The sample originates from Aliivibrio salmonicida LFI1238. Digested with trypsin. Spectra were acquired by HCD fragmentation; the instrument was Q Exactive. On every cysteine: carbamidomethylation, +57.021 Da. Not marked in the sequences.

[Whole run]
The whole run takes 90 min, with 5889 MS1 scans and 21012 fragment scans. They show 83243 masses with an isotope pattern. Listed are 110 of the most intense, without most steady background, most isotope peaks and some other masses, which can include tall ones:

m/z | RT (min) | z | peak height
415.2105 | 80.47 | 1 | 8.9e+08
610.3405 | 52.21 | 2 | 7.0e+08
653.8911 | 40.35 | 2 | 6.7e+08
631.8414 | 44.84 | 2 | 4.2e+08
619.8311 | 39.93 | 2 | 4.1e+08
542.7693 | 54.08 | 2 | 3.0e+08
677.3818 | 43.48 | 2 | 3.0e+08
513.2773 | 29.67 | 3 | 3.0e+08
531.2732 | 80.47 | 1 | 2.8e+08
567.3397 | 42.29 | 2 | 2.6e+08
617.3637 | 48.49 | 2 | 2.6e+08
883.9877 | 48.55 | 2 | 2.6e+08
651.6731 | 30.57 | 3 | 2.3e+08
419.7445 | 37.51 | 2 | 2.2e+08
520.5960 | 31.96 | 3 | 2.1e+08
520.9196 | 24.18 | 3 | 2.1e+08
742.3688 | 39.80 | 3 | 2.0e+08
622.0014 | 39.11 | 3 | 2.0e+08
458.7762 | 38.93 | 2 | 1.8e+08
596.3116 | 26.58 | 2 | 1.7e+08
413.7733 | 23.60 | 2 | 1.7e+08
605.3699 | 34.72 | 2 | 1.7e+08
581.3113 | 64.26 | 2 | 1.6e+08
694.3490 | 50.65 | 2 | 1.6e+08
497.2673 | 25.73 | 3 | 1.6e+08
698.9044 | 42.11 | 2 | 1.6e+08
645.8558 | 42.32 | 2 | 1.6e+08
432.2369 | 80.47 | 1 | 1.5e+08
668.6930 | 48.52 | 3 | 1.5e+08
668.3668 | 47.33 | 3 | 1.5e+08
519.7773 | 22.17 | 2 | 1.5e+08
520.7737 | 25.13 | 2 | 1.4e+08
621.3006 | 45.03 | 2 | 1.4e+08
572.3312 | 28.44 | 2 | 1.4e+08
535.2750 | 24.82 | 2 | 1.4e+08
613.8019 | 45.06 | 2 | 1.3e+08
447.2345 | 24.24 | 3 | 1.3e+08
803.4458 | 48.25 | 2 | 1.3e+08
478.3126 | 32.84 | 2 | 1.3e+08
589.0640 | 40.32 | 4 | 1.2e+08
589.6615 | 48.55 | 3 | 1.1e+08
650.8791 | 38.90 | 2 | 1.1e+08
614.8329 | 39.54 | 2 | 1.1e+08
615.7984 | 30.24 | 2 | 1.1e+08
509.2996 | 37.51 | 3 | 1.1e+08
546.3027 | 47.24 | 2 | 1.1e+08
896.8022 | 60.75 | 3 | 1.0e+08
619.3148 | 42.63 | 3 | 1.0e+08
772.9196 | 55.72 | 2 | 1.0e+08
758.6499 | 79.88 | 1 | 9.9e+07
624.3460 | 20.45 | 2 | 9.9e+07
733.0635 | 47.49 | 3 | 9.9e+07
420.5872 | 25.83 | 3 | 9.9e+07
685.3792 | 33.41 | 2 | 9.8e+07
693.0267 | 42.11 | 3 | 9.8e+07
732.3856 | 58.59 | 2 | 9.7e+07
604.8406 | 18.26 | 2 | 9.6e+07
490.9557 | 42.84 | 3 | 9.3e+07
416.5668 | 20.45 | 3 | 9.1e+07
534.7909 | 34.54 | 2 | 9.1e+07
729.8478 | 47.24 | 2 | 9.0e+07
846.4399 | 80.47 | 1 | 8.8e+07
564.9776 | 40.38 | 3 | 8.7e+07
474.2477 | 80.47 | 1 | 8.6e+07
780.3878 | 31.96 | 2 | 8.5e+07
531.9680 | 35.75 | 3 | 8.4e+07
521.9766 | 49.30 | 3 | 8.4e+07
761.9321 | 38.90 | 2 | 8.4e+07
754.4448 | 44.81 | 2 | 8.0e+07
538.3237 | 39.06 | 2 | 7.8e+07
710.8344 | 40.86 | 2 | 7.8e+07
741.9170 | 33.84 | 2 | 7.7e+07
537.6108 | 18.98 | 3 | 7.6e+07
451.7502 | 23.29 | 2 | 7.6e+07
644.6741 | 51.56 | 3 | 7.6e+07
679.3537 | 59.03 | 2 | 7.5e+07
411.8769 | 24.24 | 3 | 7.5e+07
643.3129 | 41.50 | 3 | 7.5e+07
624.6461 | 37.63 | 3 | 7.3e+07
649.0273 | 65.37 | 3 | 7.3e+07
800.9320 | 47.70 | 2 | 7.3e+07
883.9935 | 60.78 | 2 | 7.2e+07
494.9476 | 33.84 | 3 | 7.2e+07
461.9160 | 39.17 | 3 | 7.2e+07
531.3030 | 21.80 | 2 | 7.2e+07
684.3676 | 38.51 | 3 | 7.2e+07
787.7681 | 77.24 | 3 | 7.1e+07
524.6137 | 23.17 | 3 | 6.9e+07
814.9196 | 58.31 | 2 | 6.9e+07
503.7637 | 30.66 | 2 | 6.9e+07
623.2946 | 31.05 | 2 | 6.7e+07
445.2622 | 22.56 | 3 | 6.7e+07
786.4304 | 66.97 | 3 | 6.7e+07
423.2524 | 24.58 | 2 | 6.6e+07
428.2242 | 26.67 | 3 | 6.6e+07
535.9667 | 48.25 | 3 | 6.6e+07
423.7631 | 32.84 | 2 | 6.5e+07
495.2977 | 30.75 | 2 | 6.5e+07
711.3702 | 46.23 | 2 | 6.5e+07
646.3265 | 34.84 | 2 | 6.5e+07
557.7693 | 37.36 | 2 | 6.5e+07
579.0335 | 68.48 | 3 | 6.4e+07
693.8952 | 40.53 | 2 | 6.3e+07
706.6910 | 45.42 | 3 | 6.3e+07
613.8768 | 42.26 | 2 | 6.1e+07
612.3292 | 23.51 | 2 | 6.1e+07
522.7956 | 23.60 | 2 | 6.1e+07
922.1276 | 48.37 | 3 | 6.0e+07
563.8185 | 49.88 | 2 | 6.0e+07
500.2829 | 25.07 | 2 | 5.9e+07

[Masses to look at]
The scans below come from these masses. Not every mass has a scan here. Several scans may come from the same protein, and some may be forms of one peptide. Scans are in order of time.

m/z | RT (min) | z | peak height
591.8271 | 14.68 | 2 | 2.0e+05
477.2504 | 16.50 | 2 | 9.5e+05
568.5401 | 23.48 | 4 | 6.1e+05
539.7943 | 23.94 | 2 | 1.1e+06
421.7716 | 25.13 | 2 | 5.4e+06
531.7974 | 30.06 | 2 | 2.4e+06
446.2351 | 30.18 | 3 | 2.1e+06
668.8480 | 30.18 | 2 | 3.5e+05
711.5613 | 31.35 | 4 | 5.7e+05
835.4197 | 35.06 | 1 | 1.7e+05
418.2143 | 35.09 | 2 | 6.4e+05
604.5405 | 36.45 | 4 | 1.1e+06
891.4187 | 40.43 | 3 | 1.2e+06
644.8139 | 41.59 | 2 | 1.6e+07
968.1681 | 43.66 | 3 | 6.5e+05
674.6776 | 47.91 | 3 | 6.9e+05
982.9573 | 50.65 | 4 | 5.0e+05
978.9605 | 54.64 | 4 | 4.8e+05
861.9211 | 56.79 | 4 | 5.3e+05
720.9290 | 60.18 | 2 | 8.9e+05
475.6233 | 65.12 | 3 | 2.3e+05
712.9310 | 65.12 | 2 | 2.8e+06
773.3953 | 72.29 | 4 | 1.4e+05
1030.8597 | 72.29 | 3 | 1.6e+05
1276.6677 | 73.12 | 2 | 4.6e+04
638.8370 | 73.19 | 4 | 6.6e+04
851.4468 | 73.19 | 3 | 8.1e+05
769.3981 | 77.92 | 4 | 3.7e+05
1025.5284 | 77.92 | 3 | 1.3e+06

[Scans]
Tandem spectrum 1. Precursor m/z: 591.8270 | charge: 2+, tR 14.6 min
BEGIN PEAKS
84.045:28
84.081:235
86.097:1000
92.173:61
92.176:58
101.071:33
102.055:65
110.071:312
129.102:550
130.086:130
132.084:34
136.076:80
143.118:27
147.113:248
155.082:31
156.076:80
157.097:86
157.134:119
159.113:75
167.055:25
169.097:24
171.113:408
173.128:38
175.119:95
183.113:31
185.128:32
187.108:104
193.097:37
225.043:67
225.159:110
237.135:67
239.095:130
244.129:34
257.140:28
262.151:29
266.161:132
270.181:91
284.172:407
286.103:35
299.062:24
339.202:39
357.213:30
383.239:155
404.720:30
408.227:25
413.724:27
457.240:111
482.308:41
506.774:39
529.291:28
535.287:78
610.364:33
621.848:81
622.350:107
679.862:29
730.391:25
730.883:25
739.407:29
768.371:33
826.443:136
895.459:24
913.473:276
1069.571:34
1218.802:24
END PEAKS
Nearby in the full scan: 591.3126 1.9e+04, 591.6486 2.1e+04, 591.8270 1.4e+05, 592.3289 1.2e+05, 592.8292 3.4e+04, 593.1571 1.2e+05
Assigned peaks: 147.113 is y1; 284.172 is y2; 383.239 is y3; 482.308 is y4; 610.364 is y5; 739.407 is y6; 826.443 is y7; 413.724 is y7^2; 913.473 is y8; 457.240 is y8^2; 506.774 is y9^2; 1069.571 is y10; 535.287 is y10^2; 171.113 is b2; 270.181 is b3; 357.213 is b4; 129.102 is y1-18; 130.086 is y1-17; 266.161 is y2-18; 404.720 is y7-18^2; 895.459 is y8-18; 339.202 is b4-18; 143.118 is a2; 157.097 is internal-GV; 159.113 is internal-VS-28; 169.097 is internal-VS-18; 187.108 is internal-VS; 237.135 is internal-VH; 244.129 is internal-GVS; 84.045 is E-18 immonium; 84.081 is K-17 immonium; 86.097 is L/I immonium; 101.071 is Q immonium; 102.055 is E immonium; 110.071 is H immonium
Proposed sequence: LGVSSEQVVHK - 99%
Protein: dTDP-glucose 4,6-dehydratase (rmlB, B6EPD7)

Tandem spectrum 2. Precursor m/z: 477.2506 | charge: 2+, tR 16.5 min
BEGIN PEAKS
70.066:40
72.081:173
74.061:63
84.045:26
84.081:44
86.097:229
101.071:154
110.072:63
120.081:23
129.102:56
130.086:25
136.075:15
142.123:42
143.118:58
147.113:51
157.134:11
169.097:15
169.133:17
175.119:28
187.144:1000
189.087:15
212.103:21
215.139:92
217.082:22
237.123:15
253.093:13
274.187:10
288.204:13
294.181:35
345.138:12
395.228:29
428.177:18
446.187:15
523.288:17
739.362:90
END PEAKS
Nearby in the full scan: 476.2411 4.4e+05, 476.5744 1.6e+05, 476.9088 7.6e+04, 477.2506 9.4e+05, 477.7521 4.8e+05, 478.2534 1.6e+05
Assigned peaks: 147.113 is y1; 294.181 is y2; 395.228 is y3; 523.288 is y4; 739.362 is y6; 215.139 is b2; 129.102 is y1-18; 130.086 is y1-17; 74.061 is a1; 187.144 is a2; 189.087 is internal-SE-28; 217.082 is internal-SE; 345.138 is internal-SEQ; 446.187 is internal-SEQT; 84.045 is E-18 immonium; 84.081 is K-17 immonium; 86.097 is L/I immonium; 101.071 is Q immonium; 120.081 is F immonium
Proposed sequence: TISEQTFK - 99%
Protein: Lipoprotein (VSAL_I1969, B6EH72)

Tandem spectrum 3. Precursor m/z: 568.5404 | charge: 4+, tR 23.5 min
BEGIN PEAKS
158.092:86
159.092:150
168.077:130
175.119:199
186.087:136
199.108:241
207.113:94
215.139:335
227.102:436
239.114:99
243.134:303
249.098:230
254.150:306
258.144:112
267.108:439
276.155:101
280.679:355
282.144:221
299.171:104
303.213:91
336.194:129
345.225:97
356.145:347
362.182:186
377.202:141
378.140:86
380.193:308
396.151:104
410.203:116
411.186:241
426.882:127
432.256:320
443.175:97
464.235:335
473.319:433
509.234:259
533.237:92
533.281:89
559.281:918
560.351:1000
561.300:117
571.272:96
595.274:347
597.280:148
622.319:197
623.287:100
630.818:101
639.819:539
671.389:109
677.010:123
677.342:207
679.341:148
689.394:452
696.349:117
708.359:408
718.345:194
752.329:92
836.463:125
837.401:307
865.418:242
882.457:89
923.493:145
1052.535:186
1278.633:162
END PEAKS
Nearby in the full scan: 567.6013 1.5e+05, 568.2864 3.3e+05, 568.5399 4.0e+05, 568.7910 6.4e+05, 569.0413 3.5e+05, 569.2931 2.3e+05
Assigned peaks: 303.213 is y2; 473.319 is y4; 560.351 is y5; 280.679 is y5^2; 689.394 is y6; 836.463 is y7; 923.493 is y8; 1052.535 is y9; 1278.633 is y11; 639.819 is y11^2; 426.882 is y11^3; 677.010 is y17^3; 243.134 is b2; 380.193 is b3; 509.234 is b4; 622.319 is b5; 679.341 is b6; 865.418 is b7; 718.345 is b12^2; 571.272 is b14^3; 671.389 is y6-18; 336.194 is y6-18^2; 630.818 is y11-18^2; 362.182 is b3-18; 215.139 is a2; 199.108 is internal-PE-28; 227.102 is internal-PE; 239.114 is internal-EH-28; 249.098 is internal-EH-18; 258.144 is internal-SGI; 267.108 is internal-EH; 356.145 is internal-PEE; 378.140 is internal-EHE-18; 396.151 is internal-EHE; 443.175 is internal-PEES; 159.092 is W immonium; 677.342 is y17^3 13C
Proposed sequence: IEHELGWKPEESFESGIRK - 99%
Protein: dTDP-glucose 4,6-dehydratase (rmlB, B6EPD7)

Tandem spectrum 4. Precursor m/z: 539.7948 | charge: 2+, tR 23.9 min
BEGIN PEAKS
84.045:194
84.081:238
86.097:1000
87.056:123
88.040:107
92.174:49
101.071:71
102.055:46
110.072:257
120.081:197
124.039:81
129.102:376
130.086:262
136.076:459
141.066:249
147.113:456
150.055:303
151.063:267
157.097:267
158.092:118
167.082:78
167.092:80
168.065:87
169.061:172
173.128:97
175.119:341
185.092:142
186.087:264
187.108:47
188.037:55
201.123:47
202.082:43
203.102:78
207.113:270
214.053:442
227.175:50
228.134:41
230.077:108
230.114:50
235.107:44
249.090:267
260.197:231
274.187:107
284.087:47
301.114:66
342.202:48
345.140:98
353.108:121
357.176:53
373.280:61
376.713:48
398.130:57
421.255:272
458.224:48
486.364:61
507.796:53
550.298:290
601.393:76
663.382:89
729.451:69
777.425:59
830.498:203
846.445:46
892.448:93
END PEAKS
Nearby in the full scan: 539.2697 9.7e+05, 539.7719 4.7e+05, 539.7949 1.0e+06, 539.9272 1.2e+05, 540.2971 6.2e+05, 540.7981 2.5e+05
Assigned peaks: 147.113 is y1; 260.197 is y2; 373.280 is y3; 486.364 is y4; 601.393 is y5; 729.451 is y6; 830.498 is y7; 249.090 is b2; 129.102 is y1-18; 130.086 is y1-17; 185.092 is b2-64; 507.796 is p-64^2; 342.202 is internal-DLL; 345.140 is internal-TQD; 357.176 is internal-QDL; 458.224 is internal-TQDL; 84.045 is Q-17 immonium; 84.081 is K-17 immonium; 86.097 is L/I immonium; 88.040 is D immonium; 101.071 is Q immonium
Proposed sequence: TM[Oxidation]TQDLLLK - 99%
Protein: Lipoprotein (VSAL_I1969, B6EH72)
Likely interfering peptide: ANDNLEFVR [z=2] - 175.119 is y1; 186.087 is b2; 274.187 is y2; 301.114 is b3; 421.255 is y3; 550.298 is y4; 663.382 is y5; 777.425 is y6; 892.448 is y7

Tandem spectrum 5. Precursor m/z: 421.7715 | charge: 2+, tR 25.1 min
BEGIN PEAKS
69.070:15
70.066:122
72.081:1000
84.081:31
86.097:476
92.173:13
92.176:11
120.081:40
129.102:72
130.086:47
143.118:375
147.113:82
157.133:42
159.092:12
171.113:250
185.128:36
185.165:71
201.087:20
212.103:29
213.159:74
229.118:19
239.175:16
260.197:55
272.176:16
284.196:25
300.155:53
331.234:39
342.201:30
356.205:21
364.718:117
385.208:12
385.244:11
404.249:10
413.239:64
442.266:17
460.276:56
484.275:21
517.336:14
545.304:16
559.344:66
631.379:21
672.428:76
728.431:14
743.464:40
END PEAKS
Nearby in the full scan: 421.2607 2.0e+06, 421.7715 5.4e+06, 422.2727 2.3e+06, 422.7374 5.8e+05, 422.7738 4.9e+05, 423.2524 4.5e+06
Assigned peaks: 147.113 is y1; 260.197 is y2; 331.234 is y3; 460.276 is y4; 559.344 is y5; 672.428 is y6; 743.464 is y7; 171.113 is b2; 284.196 is b3; 129.102 is y1-18; 130.086 is y1-17; 442.266 is y4-18; 143.118 is a2; 157.133 is internal-AL-28; 185.128 is internal-AL; 185.165 is internal-LV-28; 201.087 is internal-EA; 213.159 is internal-LV; 229.118 is internal-VE; 300.155 is internal-VEA; 342.201 is internal-LVE; 413.239 is internal-ALVE; 72.081 is V immonium; 84.081 is K-17 immonium; 86.097 is L/I immonium
Proposed sequence: VALVEAIK - 99%
Protein: RNA polymerase sigma factor FliA (fliA, B6EJC0)

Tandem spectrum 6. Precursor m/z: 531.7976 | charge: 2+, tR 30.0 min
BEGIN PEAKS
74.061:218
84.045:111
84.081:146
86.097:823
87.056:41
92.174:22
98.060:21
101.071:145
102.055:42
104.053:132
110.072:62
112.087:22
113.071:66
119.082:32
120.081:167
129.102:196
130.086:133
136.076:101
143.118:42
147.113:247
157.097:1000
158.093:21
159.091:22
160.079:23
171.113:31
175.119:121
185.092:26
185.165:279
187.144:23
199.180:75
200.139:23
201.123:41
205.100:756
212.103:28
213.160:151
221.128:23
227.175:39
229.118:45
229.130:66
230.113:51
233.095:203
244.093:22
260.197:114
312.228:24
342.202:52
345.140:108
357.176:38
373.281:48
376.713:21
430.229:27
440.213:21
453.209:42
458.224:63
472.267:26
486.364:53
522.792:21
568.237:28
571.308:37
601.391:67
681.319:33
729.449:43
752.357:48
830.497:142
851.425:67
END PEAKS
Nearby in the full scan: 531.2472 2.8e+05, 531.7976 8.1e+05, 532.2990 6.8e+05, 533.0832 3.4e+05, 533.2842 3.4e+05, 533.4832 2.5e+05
Relative to scan 4, this peptide measures about 15.99 Da lighter. Recurring here: scan 4's y1, y2, y3, y4, y5, y6 and y7. Shifted by that mass: scan 4's b2 to 233.095.
Assigned peaks: 147.113 is y1; 260.197 is y2; 373.281 is y3; 486.364 is y4; 601.391 is y5; 729.449 is y6; 830.497 is y7; 233.095 is b2; 129.102 is y1-18; 130.086 is y1-17; 472.267 is y8-18^2; 74.061 is a1; 205.100 is a2; 522.792 is p-18^2; 199.180 is internal-LL-28; 201.123 is internal-DL-28; 212.103 is internal-TQ-18; 227.175 is internal-LL; 229.118 is internal-DL; 230.113 is internal-TQ; 244.093 is internal-QD; 342.202 is internal-DLL; 345.140 is internal-TQD; 357.176 is internal-QDL; 458.224 is internal-TQDL; 84.045 is Q-17 immonium; 84.081 is K-17 immonium; 86.097 is L/I immonium; 101.071 is Q immonium; 104.053 is M immonium
Proposed sequence: TMTQDLLLK - 99%
Protein: Lipoprotein (VSAL_I1969, B6EH72)

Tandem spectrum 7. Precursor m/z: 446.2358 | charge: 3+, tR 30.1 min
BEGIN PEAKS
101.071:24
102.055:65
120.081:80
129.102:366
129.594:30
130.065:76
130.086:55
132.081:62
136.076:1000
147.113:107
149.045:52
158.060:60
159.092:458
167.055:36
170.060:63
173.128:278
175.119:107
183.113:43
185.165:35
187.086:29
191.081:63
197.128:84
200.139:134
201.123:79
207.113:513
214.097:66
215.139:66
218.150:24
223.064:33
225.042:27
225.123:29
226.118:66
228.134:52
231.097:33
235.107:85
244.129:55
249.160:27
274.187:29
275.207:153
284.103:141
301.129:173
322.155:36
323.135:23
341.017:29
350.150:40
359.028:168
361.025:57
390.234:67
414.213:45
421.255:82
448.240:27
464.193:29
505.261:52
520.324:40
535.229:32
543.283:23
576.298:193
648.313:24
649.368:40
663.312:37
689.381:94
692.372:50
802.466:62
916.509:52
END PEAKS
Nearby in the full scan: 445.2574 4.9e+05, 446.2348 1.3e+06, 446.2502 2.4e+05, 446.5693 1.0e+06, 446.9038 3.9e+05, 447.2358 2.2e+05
Assigned peaks: 147.113 is y1; 275.207 is y2; 390.234 is y3; 505.261 is y4; 576.298 is y5; 689.381 is y6; 802.466 is y7; 916.509 is y8; 235.107 is b2; 535.229 is b4; 648.313 is b5; 129.102 is y1-18; 130.086 is y1-17; 129.594 is y2-17^2; 244.129 is y4-18^2; 543.283 is y9-17^2; 207.113 is a2; 200.139 is internal-NL-28; 228.134 is internal-NL; 301.129 is internal-WN; 322.155 is internal-YW-28; 350.150 is internal-YW; 414.213 is internal-WNL; 464.193 is internal-YWN; 136.076 is Y immonium; 159.092 is W immonium
Proposed sequence: AYWNLLADDKK - 99%
Protein: dTDP-glucose 4,6-dehydratase (rmlB, B6EPD7)

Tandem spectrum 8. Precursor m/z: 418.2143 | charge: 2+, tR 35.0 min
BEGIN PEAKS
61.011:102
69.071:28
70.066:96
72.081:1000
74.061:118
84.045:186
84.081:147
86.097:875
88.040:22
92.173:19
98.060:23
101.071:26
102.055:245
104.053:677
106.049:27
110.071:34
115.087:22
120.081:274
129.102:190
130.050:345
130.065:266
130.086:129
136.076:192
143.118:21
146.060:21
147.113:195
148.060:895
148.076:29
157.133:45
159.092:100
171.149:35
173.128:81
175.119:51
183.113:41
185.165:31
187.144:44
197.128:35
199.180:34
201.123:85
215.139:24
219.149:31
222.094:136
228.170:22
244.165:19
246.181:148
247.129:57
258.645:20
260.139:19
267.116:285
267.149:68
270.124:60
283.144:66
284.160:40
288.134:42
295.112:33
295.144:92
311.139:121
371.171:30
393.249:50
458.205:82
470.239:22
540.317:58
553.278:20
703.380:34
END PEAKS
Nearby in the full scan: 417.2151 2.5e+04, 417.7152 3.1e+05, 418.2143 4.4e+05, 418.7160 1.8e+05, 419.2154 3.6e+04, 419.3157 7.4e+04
Assigned peaks: 148.060 is y1; 247.129 is y2; 201.123 is b2; 130.050 is y1-18; 183.113 is b2-18; 284.160 is b3-18; 470.239 is b4-18; 173.128 is a2; 260.139 is internal-TW-28; 270.124 is internal-TW-18; 288.134 is internal-TW; 72.081 is V immonium; 74.061 is T immonium; 84.045 is E-18 immonium; 86.097 is L/I immonium; 102.055 is E immonium; 159.092 is W immonium
Proposed sequence: LSTWTVE - 85%
Protein: RNA polymerase sigma factor FliA (fliA, B6EJC0)

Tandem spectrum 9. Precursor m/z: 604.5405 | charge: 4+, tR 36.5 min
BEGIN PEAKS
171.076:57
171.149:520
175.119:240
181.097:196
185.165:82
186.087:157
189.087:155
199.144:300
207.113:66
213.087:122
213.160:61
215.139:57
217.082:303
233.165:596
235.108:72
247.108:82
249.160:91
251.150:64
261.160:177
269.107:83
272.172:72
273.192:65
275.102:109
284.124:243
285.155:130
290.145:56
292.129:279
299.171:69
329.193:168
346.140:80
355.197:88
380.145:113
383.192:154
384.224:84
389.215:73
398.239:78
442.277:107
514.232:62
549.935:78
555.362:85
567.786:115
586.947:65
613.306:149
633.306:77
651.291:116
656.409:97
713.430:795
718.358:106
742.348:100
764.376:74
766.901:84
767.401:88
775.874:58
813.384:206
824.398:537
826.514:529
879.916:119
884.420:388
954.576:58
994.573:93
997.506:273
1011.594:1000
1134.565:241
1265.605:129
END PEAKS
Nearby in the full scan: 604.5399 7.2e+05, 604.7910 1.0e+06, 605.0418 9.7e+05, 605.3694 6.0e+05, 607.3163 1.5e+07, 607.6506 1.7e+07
Assigned peaks: 175.119 is y1; 290.145 is y2; 389.215 is y3; 613.306 is y5; 742.348 is y6; 813.384 is y7; 884.420 is y8; 997.506 is y9; 1134.565 is y10; 567.786 is y10^2; 1265.605 is y11; 633.306 is y11^2; 718.358 is y13^2; 775.874 is y14^2; 824.398 is y15^2; 549.935 is y15^3; 261.160 is b2; 879.916 is y16-17^2; 233.165 is a2; 284.124 is internal-PDA; 380.145 is internal-SEY; 383.192 is internal-PDAV; 514.232 is internal-PDAVM; 651.291 is internal-PDAVMH
Proposed sequence: IFSEYQPDAVMHLAAESHVDR - 99%
Protein: dTDP-glucose 4,6-dehydratase (rmlB, B6EPD7)

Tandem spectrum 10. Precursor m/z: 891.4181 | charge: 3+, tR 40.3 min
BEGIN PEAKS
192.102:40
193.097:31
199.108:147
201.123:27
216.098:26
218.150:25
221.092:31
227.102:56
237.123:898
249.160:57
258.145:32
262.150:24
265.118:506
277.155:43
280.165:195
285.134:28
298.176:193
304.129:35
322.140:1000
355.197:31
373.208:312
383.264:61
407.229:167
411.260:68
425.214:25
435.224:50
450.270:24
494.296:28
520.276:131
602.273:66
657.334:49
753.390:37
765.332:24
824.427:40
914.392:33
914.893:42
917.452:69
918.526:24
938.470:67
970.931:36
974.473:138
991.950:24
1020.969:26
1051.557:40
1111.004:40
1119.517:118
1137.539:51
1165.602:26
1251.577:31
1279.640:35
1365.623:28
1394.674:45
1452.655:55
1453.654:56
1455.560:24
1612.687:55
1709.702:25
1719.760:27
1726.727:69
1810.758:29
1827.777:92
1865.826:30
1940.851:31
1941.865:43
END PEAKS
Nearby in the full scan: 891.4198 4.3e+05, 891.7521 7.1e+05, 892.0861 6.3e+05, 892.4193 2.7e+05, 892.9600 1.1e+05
Assigned peaks: 373.208 is y3; 520.276 is y4; 657.334 is y5; 917.452 is y7; 974.473 is y8; 1137.539 is y9; 1251.577 is y10; 1365.623 is y11; 1452.655 is y12; 1612.687 is y13; 1726.727 is y14; 1827.777 is y15; 914.392 is y15^2; 1940.851 is y16; 970.931 is y16^2; 1119.517 is y19^2; 265.118 is b2; 322.140 is b3; 435.224 is b4; 258.145 is y2-18; 355.197 is y3-18; 1709.702 is y14-17; 1810.758 is y15-17; 1111.004 is y19-17^2; 304.129 is b3-18; 237.123 is a2; 407.229 is a4; 193.097 is internal-YG-28; 199.108 is internal-PT; 201.123 is internal-TV; 216.098 is internal-TN; 221.092 is internal-YG; 227.102 is internal-PE; 280.165 is internal-PTV-18; 285.134 is internal-HF; 298.176 is internal-PTV; 411.260 is internal-LPTV; 914.893 is y15^2 13C; 1453.654 is y12 13C; 1941.865 is y16 13C
Proposed sequence: TYGLPTVITNCSNNYGPYHFPEK - 95%
Protein: dTDP-glucose 4,6-dehydratase (rmlB, B6EPD7)

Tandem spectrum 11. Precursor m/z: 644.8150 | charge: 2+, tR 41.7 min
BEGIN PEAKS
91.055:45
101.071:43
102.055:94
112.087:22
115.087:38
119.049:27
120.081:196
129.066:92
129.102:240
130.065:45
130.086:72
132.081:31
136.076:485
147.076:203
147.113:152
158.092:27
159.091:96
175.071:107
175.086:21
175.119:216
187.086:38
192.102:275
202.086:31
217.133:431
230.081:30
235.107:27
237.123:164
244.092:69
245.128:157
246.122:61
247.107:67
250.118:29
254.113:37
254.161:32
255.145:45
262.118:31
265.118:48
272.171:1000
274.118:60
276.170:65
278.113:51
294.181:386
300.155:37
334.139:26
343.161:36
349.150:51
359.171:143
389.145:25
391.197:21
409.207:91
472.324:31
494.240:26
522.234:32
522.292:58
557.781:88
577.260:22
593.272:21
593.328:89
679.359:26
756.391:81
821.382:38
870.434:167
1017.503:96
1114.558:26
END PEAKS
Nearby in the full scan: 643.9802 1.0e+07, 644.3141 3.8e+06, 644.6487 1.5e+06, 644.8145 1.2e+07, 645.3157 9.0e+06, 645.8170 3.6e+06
Assigned peaks: 147.113 is y1; 294.181 is y2; 409.207 is y3; 522.292 is y4; 593.328 is y5; 756.391 is y6; 870.434 is y7; 1017.503 is y8; 1114.558 is y9; 557.781 is y9^2; 175.071 is b2; 129.102 is y1-18; 130.086 is y1-17; 276.170 is y2-18; 391.197 is y3-18; 254.113 is b3-18; 147.076 is a2; 300.155 is internal-ALD; 349.150 is internal-NYA; 359.171 is internal-PFN; 522.234 is internal-PFNY; 593.272 is internal-PFNYA; 120.081 is F immonium; 136.076 is Y immonium
Proposed sequence: SSPFNYALDFK - 99%
Protein: Lipoprotein (VSAL_I1969, B6EH72)

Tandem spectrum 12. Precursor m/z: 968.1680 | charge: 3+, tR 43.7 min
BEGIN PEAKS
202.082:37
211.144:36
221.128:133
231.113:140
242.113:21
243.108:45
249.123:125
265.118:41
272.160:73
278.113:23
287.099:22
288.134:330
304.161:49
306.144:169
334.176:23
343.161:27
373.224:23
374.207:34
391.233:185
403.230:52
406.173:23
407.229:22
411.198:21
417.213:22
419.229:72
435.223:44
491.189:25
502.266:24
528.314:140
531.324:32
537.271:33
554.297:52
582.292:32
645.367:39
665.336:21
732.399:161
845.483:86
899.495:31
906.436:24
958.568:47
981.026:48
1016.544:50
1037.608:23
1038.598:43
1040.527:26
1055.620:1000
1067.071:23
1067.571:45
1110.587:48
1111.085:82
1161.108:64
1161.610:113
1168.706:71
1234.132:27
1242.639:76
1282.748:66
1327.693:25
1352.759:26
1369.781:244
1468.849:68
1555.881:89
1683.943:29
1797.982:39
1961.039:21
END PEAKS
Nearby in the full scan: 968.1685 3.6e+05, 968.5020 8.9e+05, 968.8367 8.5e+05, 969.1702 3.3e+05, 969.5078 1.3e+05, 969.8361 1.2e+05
Assigned peaks: no assignments
Proposed sequence: no reliable match

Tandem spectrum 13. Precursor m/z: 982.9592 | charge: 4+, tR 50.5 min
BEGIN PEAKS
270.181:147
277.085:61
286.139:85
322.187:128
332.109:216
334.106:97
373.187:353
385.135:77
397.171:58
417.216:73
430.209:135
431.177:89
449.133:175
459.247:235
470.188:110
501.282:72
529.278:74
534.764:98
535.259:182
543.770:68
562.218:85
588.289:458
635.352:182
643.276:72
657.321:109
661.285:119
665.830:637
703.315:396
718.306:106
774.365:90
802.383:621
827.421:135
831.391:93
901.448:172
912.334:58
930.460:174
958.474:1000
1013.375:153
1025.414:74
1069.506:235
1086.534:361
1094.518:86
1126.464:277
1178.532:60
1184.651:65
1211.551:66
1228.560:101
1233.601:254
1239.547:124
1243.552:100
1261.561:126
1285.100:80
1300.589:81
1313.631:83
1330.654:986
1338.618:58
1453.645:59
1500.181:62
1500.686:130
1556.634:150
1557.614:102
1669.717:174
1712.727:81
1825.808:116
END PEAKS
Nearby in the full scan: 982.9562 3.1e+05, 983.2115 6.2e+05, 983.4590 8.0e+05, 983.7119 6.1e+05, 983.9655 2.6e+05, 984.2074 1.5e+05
Assigned peaks: 322.187 is y2; 459.247 is y3; 588.289 is y4; 703.315 is y5; 802.383 is y6; 901.448 is y7; 958.474 is y8; 1086.534 is y9; 543.770 is y9^2; 1233.601 is y10; 1330.654 is y11; 665.830 is y11^2; 1228.560 is y21^2; 1285.100 is y22^2; 1500.181 is y26^2; 270.181 is b3; 417.216 is b4; 661.285 is b6; 774.365 is b7; 831.391 is b8; 930.460 is b9; 1261.561 is b12; 1243.552 is b23^2; 1069.506 is y9-17; 534.764 is y9-18^2; 535.259 is y9-17^2; 1313.631 is y11-17; 657.321 is y11-17^2; 643.276 is b6-18; 277.085 is internal-M[Oxidation]E; 286.139 is internal-DLG; 332.109 is internal-SED; 334.106 is internal-GM[Oxidation]E; 373.187 is internal-PFQ; 430.209 is internal-PFQG; 431.177 is internal-VSED; 449.133 is internal-GM[Oxidation]ED; 529.278 is internal-PFQGV; 1500.686 is y26^2 13C
Proposed sequence: LVGM[Oxidation]EDLGVSEDVITTEEHADDNIPFQGVVDEHFR - 99%
Protein: RNA polymerase sigma factor FliA (fliA, B6EJC0)

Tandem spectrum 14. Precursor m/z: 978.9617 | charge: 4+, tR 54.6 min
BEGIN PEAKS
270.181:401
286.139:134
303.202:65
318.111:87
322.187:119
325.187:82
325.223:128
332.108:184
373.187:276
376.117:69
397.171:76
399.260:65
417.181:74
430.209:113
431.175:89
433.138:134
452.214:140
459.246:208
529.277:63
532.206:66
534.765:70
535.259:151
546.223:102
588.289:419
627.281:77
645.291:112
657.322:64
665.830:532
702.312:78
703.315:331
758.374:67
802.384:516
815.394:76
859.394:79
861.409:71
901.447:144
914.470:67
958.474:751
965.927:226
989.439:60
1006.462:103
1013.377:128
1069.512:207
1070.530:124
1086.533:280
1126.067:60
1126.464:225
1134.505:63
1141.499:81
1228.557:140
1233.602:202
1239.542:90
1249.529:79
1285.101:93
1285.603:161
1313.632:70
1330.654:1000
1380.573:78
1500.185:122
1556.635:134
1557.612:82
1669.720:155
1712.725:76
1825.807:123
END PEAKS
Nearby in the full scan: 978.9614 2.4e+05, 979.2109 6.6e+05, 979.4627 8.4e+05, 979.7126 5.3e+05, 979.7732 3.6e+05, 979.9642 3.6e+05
Against scan 13, this peptide measures about 15.99 Da lighter. Recurring here: that scan's y8, y9, y10, y11, y11^2, y21^2, y22^2 and y26^2. Shifted by that mass: scan 13's b6 to 645.291, b7 to 758.374, b8 to 815.394, b9 to 914.470.
Assigned peaks: 322.187 is y2; 459.246 is y3; 588.289 is y4; 703.315 is y5; 802.384 is y6; 901.447 is y7; 958.474 is y8; 1086.533 is y9; 1233.602 is y10; 1330.654 is y11; 665.830 is y11^2; 1228.557 is y21^2; 1285.101 is y22^2; 1500.185 is y26^2; 270.181 is b3; 645.291 is b6; 758.374 is b7; 815.394 is b8; 914.470 is b9; 1069.512 is y9-17; 534.765 is y9-18^2; 535.259 is y9-17^2; 1313.632 is y11-17; 657.322 is y11-17^2; 627.281 is b6-18; 286.139 is internal-DLG; 318.111 is internal-GME; 325.187 is internal-NIP; 332.108 is internal-SED; 373.187 is internal-PFQ; 376.117 is internal-MED; 417.181 is internal-VGME; 430.209 is internal-PFQG; 431.175 is internal-VSED; 433.138 is internal-GMED; 529.277 is internal-PFQGV; 1285.603 is y22^2 13C
Proposed sequence: LVGMEDLGVSEDVITTEEHADDNIPFQGVVDEHFR - 99%
Protein: RNA polymerase sigma factor FliA (fliA, B6EJC0)
Likely interfering peptide: SFANDPNIFPPQEVMDSGEWQDEVGK [z=3] - 303.202 is y3; 859.394 is b8; 861.409 is y7; 1006.462 is b9; 1134.505 is y10; 1249.529 is y11; 1380.573 is y12

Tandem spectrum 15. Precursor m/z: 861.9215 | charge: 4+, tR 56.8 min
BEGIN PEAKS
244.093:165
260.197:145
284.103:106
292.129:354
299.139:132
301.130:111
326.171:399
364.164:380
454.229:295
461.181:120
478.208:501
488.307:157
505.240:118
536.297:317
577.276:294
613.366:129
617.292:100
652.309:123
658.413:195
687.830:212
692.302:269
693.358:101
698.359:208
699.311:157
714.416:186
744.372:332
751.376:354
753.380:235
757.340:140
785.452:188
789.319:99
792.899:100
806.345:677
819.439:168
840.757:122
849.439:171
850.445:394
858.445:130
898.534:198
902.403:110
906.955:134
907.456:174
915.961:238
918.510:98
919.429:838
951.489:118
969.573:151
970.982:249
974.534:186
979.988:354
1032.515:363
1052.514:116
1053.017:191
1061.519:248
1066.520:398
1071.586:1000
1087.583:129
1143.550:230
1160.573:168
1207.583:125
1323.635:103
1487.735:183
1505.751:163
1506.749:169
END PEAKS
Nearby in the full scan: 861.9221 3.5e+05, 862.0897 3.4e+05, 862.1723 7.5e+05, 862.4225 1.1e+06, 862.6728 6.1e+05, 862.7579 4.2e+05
Assigned peaks: 364.164 is y3; 478.208 is y4; 577.276 is y5; 692.302 is y6; 806.345 is y7; 919.429 is y8; 1032.515 is y9; 1160.573 is y10; 1323.635 is y11; 1505.751 is b13; 753.380 is b13^2; 858.445 is b15^2; 915.961 is b16^2; 979.988 is b17^2; 1061.519 is b18^2; 461.181 is y4-17; 789.319 is y7-17; 902.403 is y8-17; 1143.550 is y10-17; 1207.583 is y20-18^2; 687.830 is b12-18^2; 1487.735 is b13-18; 744.372 is b13-18^2; 792.899 is b14-18^2; 849.439 is b15-18^2; 906.955 is b16-18^2; 970.982 is b17-18^2; 1052.514 is b18-18^2; 244.093 is internal-DQ; 292.129 is internal-QY; 326.171 is internal-PLD; 454.229 is internal-PLDQ; 617.292 is internal-PLDQY; 907.456 is b16-18^2 13C; 1053.017 is b18-18^2 13C; 1506.749 is b13 13C
Proposed sequence: EPTDKEIAEHLELPLDQYYQILNDVNCGK - 90%
Protein: RNA polymerase sigma factor FliA (fliA, B6EJC0)

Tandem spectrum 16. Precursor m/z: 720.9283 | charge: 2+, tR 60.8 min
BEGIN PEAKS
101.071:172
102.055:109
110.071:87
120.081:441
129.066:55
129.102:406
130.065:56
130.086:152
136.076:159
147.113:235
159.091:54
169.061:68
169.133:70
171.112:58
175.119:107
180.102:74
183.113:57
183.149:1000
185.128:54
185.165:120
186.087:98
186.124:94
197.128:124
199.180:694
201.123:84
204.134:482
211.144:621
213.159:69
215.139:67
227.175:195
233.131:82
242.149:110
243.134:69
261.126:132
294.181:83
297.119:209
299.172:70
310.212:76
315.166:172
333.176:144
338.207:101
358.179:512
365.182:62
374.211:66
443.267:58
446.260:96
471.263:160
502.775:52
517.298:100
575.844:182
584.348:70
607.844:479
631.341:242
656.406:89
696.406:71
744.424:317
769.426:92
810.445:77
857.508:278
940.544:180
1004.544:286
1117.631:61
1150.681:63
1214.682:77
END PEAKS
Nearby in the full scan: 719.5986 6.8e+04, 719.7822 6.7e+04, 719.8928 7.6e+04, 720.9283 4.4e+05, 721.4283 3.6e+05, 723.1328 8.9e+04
Assigned peaks: 147.113 is y1; 204.134 is y2; 333.176 is y3; 446.260 is y4; 517.298 is y5; 631.341 is y6; 744.424 is y7; 857.508 is y8; 1004.544 is y9; 502.775 is y9^2; 1117.631 is y10; 1214.682 is y11; 607.844 is y11^2; 227.175 is b2; 584.348 is b5; 129.102 is y1-18; 130.086 is y1-17; 186.124 is y2-18; 315.166 is y3-18; 940.544 is y9-64; 1150.681 is y11-64; 575.844 is y11-64^2; 199.180 is a2; 299.172 is internal-LNA; 358.179 is internal-PLM[Oxidation]; 374.211 is internal-LM[Oxidation]I; 471.263 is internal-IPLM[Oxidation]; 102.055 is E immonium
Proposed sequence: LIPLM[Oxidation]ILNALEGK - 99%
Protein: dTDP-glucose 4,6-dehydratase (rmlB, B6EPD7)

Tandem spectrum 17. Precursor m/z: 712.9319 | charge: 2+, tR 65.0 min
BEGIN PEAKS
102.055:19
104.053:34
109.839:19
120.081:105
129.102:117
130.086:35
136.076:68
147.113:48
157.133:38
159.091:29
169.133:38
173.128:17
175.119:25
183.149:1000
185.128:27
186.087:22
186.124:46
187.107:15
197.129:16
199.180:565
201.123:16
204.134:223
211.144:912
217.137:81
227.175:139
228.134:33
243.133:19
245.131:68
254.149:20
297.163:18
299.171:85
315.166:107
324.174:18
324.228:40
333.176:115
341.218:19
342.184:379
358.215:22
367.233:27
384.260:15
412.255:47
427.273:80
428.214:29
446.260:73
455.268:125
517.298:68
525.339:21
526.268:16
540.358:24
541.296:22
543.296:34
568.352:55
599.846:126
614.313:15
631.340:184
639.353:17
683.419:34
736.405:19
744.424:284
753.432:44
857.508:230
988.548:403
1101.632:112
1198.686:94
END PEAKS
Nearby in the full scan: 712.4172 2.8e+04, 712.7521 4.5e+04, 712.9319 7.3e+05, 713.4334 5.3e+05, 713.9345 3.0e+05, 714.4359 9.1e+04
Relative to scan 16, this peptide measures about 15.99 Da lighter. Shared peaks include that scan's y1, y2, y3, y4, y5, y6, y7 and y8. Moved by the same mass, divided by the ion's charge: that scan's b5 to 568.352, y9 to 988.548, y10 to 1101.632, y11 to 1198.686, y11^2 to 599.846.
Assigned peaks: 147.113 is y1; 204.134 is y2; 333.176 is y3; 446.260 is y4; 517.298 is y5; 631.340 is y6; 744.424 is y7; 857.508 is y8; 988.548 is y9; 1101.632 is y10; 1198.686 is y11; 599.846 is y11^2; 227.175 is b2; 324.228 is b3; 568.352 is b5; 129.102 is y1-18; 130.086 is y1-17; 186.124 is y2-18; 187.107 is y2-17; 315.166 is y3-18; 614.313 is y6-17; 199.180 is a2; 540.358 is a5; 157.133 is internal-AL-28; 183.149 is internal-IP-28; 185.128 is internal-AL; 186.087 is internal-NA; 211.144 is internal-IP; 217.137 is internal-LM-28; 228.134 is internal-LN; 243.133 is internal-LE; 245.131 is internal-LM; 299.171 is internal-LNA; 341.218 is internal-ILN; 342.184 is internal-PLM; 358.215 is internal-LMI; 412.255 is internal-ILNA; 428.214 is internal-NALE; 455.268 is internal-IPLM; 102.055 is E immonium; 104.053 is M immonium
Proposed sequence: LIPLMILNALEGK - 99%
Protein: dTDP-glucose 4,6-dehydratase (rmlB, B6EPD7)

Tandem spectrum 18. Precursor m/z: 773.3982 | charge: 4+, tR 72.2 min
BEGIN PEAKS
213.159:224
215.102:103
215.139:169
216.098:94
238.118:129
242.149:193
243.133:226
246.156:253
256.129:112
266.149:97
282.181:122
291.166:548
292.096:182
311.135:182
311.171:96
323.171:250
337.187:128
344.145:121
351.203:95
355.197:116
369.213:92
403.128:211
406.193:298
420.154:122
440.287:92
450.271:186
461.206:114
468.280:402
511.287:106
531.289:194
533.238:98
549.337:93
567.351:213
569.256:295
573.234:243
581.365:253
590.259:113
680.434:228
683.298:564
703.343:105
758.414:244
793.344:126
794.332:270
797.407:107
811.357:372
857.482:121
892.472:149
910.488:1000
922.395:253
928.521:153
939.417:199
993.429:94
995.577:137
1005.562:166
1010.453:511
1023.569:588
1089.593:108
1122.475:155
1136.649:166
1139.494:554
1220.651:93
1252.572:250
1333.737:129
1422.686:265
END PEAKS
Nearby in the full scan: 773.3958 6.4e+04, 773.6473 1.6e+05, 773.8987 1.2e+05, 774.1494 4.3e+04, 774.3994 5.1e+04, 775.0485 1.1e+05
Assigned peaks: 291.166 is y3; 406.193 is y4; 569.256 is y5; 683.298 is y6; 811.357 is y7; 939.417 is y8; 1010.453 is y9; 1139.494 is y10; 1252.572 is y11; 1422.686 is y13; 282.181 is b3; 369.213 is b4; 468.280 is b5; 581.365 is b6; 680.434 is b7; 910.488 is b9; 1023.569 is b10; 1136.649 is b11; 793.344 is y7-18; 794.332 is y7-17; 922.395 is y8-17; 461.206 is y8-18^2; 993.429 is y9-17; 1122.475 is y10-17; 351.203 is b4-18; 450.271 is b5-18; 892.472 is b9-18; 1005.562 is b10-18; 1333.737 is b13-18; 440.287 is a5; 995.577 is a10; 213.159 is internal-VL; 215.102 is internal-VD; 215.139 is internal-LE-28; 216.098 is internal-QS; 238.118 is internal-PAS-18; 242.149 is internal-IQ; 243.133 is internal-LE; 256.129 is internal-PAS; 292.096 is internal-SGM[Oxidation]; 344.145 is internal-DDL; 355.197 is internal-PASV; 420.154 is internal-QSGM[Oxidation]; 567.351 is internal-PASVLV
Proposed sequence: LPASVLVDDLIQSGM[Oxidation]IGLLEAQQNYDGSK - 99%
Protein: RNA polymerase sigma factor FliA (fliA, B6EJC0)

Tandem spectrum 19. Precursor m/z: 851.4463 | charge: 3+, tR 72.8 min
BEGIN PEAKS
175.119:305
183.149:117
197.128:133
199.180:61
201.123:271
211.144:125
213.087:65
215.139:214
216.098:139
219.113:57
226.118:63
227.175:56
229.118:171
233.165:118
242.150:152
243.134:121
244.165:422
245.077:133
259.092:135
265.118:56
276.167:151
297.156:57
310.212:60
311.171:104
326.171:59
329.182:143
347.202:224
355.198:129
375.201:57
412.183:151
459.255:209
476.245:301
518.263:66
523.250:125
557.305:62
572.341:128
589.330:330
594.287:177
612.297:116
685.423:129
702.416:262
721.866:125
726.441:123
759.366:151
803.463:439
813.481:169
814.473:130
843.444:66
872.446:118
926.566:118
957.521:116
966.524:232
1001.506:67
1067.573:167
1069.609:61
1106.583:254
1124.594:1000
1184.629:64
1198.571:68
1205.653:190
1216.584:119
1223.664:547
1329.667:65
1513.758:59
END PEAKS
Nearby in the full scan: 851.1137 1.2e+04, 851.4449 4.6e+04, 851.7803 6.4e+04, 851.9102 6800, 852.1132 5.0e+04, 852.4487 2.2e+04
Assigned peaks: 175.119 is y1; 276.167 is y2; 347.202 is y3; 476.245 is y4; 589.330 is y5; 702.416 is y6; 803.463 is y7; 966.524 is y8; 1067.573 is y9; 1124.594 is y10; 1223.664 is y11; 201.123 is b2; 612.297 is b7; 759.366 is b8; 872.446 is b9; 1216.584 is b12; 1329.667 is b13; 1106.583 is y10-18; 1205.653 is y11-18; 523.250 is b6-18; 594.287 is b7-18; 1198.571 is b12-18; 197.128 is internal-TL-18; 199.180 is internal-LL-28; 215.139 is internal-TL; 216.098 is internal-TN; 219.113 is internal-AF; 226.118 is internal-GPA; 227.175 is internal-LL; 229.118 is internal-ID; 243.134 is internal-IE; 265.118 is internal-TY; 297.156 is internal-GPAA; 311.171 is internal-TNI-18; 329.182 is internal-TNI
Proposed sequence: SIDGPAAFIETNIVGTYTLLEATR - 99%
Protein: dTDP-glucose 4,6-dehydratase (rmlB, B6EPD7)

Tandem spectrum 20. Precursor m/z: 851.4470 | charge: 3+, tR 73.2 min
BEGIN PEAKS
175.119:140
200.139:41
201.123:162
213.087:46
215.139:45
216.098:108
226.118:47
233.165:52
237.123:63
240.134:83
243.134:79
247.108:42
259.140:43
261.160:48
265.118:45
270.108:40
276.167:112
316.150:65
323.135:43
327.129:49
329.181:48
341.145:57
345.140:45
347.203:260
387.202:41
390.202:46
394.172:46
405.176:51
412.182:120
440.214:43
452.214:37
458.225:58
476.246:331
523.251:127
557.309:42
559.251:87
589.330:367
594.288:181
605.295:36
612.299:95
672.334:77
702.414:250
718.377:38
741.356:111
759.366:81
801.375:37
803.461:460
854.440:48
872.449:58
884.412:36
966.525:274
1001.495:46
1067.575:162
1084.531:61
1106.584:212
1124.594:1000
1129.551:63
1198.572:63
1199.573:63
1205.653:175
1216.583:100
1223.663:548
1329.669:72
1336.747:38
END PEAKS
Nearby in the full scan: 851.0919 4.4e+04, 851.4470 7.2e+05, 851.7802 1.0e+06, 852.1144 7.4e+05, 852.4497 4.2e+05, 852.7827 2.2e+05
The same precursor as scan 19 and at about the same time. Shared peaks include that scan's y4, y5, y6, y7, y8, y9, y10 and y11.
Assigned peaks: 175.119 is y1; 276.167 is y2; 347.203 is y3; 476.246 is y4; 589.330 is y5; 702.414 is y6; 803.461 is y7; 966.525 is y8; 1067.575 is y9; 1124.594 is y10; 1223.663 is y11; 1336.747 is y12; 201.123 is b2; 316.150 is b3; 612.299 is b7; 759.366 is b8; 872.449 is b9; 1001.495 is b10; 1216.583 is b12; 1329.669 is b13; 259.140 is y2-17; 1106.584 is y10-18; 1205.653 is y11-18; 452.214 is b5-18; 523.251 is b6-18; 594.288 is b7-18; 741.356 is b8-18; 854.440 is b9-18; 1084.531 is b11-18; 1198.572 is b12-18; 215.139 is internal-TL; 216.098 is internal-TN; 226.118 is internal-GPA; 233.165 is internal-FI-28; 237.123 is internal-TY-28; 240.134 is internal-PAA; 243.134 is internal-IE; 247.108 is internal-TY-18; 261.160 is internal-FI; 265.118 is internal-TY; 270.108 is internal-DGP; 327.129 is internal-ETN-18; 329.181 is internal-TNI; 341.145 is internal-DGPA; 345.140 is internal-ETN; 387.202 is internal-PAAF; 390.202 is internal-FIE; 458.225 is internal-IETN; 1199.573 is b12-18 13C
Proposed sequence: SIDGPAAFIETNIVGTYTLLEATR - 99%
Protein: dTDP-glucose 4,6-dehydratase (rmlB, B6EPD7)

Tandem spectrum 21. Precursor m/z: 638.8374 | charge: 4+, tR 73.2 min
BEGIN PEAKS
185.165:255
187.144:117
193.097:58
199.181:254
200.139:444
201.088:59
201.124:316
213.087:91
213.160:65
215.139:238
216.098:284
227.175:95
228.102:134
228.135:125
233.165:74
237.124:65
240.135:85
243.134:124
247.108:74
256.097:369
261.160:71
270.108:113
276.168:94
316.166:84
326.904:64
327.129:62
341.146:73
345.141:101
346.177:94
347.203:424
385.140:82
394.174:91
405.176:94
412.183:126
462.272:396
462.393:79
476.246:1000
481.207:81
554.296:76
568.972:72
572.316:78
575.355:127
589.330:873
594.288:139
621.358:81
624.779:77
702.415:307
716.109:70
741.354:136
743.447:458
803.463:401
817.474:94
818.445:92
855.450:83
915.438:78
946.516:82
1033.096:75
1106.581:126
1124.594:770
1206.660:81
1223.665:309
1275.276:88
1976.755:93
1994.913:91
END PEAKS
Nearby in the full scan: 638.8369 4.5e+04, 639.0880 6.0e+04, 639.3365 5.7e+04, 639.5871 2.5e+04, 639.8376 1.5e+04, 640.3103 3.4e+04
Same neutral mass as scan 20, in a different charge state and at about the same time. Shared peaks include scan 20's y2, y3, y4, y5, y6, y7, y10 and y11.
Assigned peaks: 276.168 is y2; 347.203 is y3; 476.246 is y4; 589.330 is y5; 702.415 is y6; 803.463 is y7; 1124.594 is y10; 1223.665 is y11; 201.124 is b2; 1106.581 is y10-18; 594.288 is b7-18; 741.354 is b8-18; 185.165 is internal-IV-28; 187.144 is internal-TL-28; 199.181 is internal-LL-28; 200.139 is internal-NI-28; 201.088 is internal-EA; 213.160 is internal-IV; 215.139 is internal-TL; 216.098 is internal-TN; 227.175 is internal-LL; 228.135 is internal-NI; 233.165 is internal-FI-28; 240.135 is internal-PAA; 243.134 is internal-IE; 261.160 is internal-FI; 270.108 is internal-DGP; 327.129 is internal-ETN-18; 341.146 is internal-DGPA; 345.141 is internal-ETN
Proposed sequence: SIDGPAAFIETNIVGTYTLLEATR - 90%
Protein: dTDP-glucose 4,6-dehydratase (rmlB, B6EPD7)

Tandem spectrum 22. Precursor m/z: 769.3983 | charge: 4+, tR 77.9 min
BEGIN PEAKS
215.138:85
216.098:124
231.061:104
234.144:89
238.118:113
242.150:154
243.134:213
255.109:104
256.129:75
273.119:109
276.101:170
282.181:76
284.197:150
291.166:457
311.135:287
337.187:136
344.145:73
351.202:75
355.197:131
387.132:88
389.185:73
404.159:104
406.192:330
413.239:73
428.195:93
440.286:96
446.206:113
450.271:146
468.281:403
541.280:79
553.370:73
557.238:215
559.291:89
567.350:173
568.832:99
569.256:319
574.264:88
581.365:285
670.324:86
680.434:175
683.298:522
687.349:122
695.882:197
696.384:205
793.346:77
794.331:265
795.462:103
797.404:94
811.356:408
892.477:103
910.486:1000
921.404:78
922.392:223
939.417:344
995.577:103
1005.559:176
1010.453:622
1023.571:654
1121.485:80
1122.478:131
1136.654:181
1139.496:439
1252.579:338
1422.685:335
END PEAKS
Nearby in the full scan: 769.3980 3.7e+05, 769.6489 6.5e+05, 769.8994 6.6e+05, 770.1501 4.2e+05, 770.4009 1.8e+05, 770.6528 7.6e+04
Compared with scan 18, this peptide measures about 16.00 Da lighter. Recurring here: that scan's y5, y6, y7, y8, y9, y10, y11 and y13.
Assigned peaks: 234.144 is y2; 291.166 is y3; 406.192 is y4; 569.256 is y5; 683.298 is y6; 811.356 is y7; 939.417 is y8; 1010.453 is y9; 1139.496 is y10; 1252.579 is y11; 1422.685 is y13; 282.181 is b3; 468.281 is b5; 581.365 is b6; 680.434 is b7; 795.462 is b8; 910.486 is b9; 1023.571 is b10; 1136.654 is b11; 793.346 is y7-18; 794.331 is y7-17; 921.404 is y8-18; 922.392 is y8-17; 1121.485 is y10-18; 1122.478 is y10-17; 351.202 is b4-18; 450.271 is b5-18; 892.477 is b9-18; 1005.559 is b10-18; 440.286 is a5; 553.370 is a6; 995.577 is a10; 215.138 is internal-LE-28; 216.098 is internal-QS; 231.061 is internal-DD; 238.118 is internal-PAS-18; 242.150 is internal-IQ; 243.134 is internal-LE; 255.109 is internal-QSG-18; 256.129 is internal-PAS; 273.119 is internal-QSG; 276.101 is internal-SGM; 284.197 is internal-IGL; 344.145 is internal-DDL; 355.197 is internal-PASV; 389.185 is internal-SGMI; 404.159 is internal-QSGM; 413.239 is internal-GLLE; 567.350 is internal-PASVLV
Proposed sequence: LPASVLVDDLIQSGMIGLLEAQQNYDGSK - 99%
Protein: RNA polymerase sigma factor FliA (fliA, B6EJC0)

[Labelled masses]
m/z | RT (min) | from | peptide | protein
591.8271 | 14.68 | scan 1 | LGVSSEQVVHK | rmlB
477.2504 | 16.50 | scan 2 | TISEQTFK | Lipoprotein (B6EH72)
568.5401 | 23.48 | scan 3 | IEHELGWKPEESFESGIRK | rmlB
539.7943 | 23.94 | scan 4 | TM[Oxidation]TQDLLLK | Lipoprotein (B6EH72)
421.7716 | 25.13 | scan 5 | VALVEAIK | fliA
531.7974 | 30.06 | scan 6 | TMTQDLLLK | Lipoprotein (B6EH72)
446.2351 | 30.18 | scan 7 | AYWNLLADDKK | rmlB
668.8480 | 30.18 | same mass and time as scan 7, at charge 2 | AYWNLLADDKK | rmlB
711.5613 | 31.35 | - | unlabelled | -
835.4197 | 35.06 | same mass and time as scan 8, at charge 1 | LSTWTVE | fliA
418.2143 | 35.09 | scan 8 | LSTWTVE | fliA
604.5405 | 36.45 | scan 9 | IFSEYQPDAVMHLAAESHVDR | rmlB
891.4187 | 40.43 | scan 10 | TYGLPTVITNCSNNYGPYHFPEK | rmlB
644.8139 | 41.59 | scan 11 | SSPFNYALDFK | Lipoprotein (B6EH72)
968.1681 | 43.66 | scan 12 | unlabelled | -
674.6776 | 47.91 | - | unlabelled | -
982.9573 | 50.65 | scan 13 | LVGM[Oxidation]EDLGVSEDVITTEEHADDNIPFQGVVDEHFR | fliA
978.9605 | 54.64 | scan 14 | LVGMEDLGVSEDVITTEEHADDNIPFQGVVDEHFR | fliA
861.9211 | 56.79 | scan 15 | EPTDKEIAEHLELPLDQYYQILNDVNCGK | fliA
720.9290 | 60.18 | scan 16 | LIPLM[Oxidation]ILNALEGK | rmlB
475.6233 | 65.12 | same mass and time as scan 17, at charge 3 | LIPLMILNALEGK | rmlB
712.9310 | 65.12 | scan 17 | LIPLMILNALEGK | rmlB
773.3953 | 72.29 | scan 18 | LPASVLVDDLIQSGM[Oxidation]IGLLEAQQNYDGSK | fliA
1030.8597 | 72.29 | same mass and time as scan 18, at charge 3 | LPASVLVDDLIQSGM[Oxidation]IGLLEAQQNYDGSK | fliA
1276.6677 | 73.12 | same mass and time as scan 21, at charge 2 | SIDGPAAFIETNIVGTYTLLEATR | rmlB
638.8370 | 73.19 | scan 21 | SIDGPAAFIETNIVGTYTLLEATR | rmlB
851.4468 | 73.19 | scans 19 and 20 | SIDGPAAFIETNIVGTYTLLEATR | rmlB
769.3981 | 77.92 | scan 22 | LPASVLVDDLIQSGMIGLLEAQQNYDGSK | fliA
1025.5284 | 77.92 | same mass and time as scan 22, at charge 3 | LPASVLVDDLIQSGMIGLLEAQQNYDGSK | fliA

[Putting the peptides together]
- Scans 1, 3, 7, 9, 10, 16, 17, 19, 20 and 21: 7 peptides of dTDP-glucose 4,6-dehydratase (rmlB, B6EPD7). These scans cover residues 68-123, 176-211, 307-325 and 350-360 of its 363 residues.
- Scans 2, 4, 6 and 11: 3 peptides of Lipoprotein (VSAL_I1969, B6EH72). These scans cover residues 89-96, 101-111 and 150-158 of its 162 residues.
- Scans 5, 8, 13, 14, 15, 18 and 22: 5 peptides of RNA polymerase sigma factor FliA (fliA, B6EJC0). These scans cover residues 38-66, 117-188 and 237-243 of its 243 residues.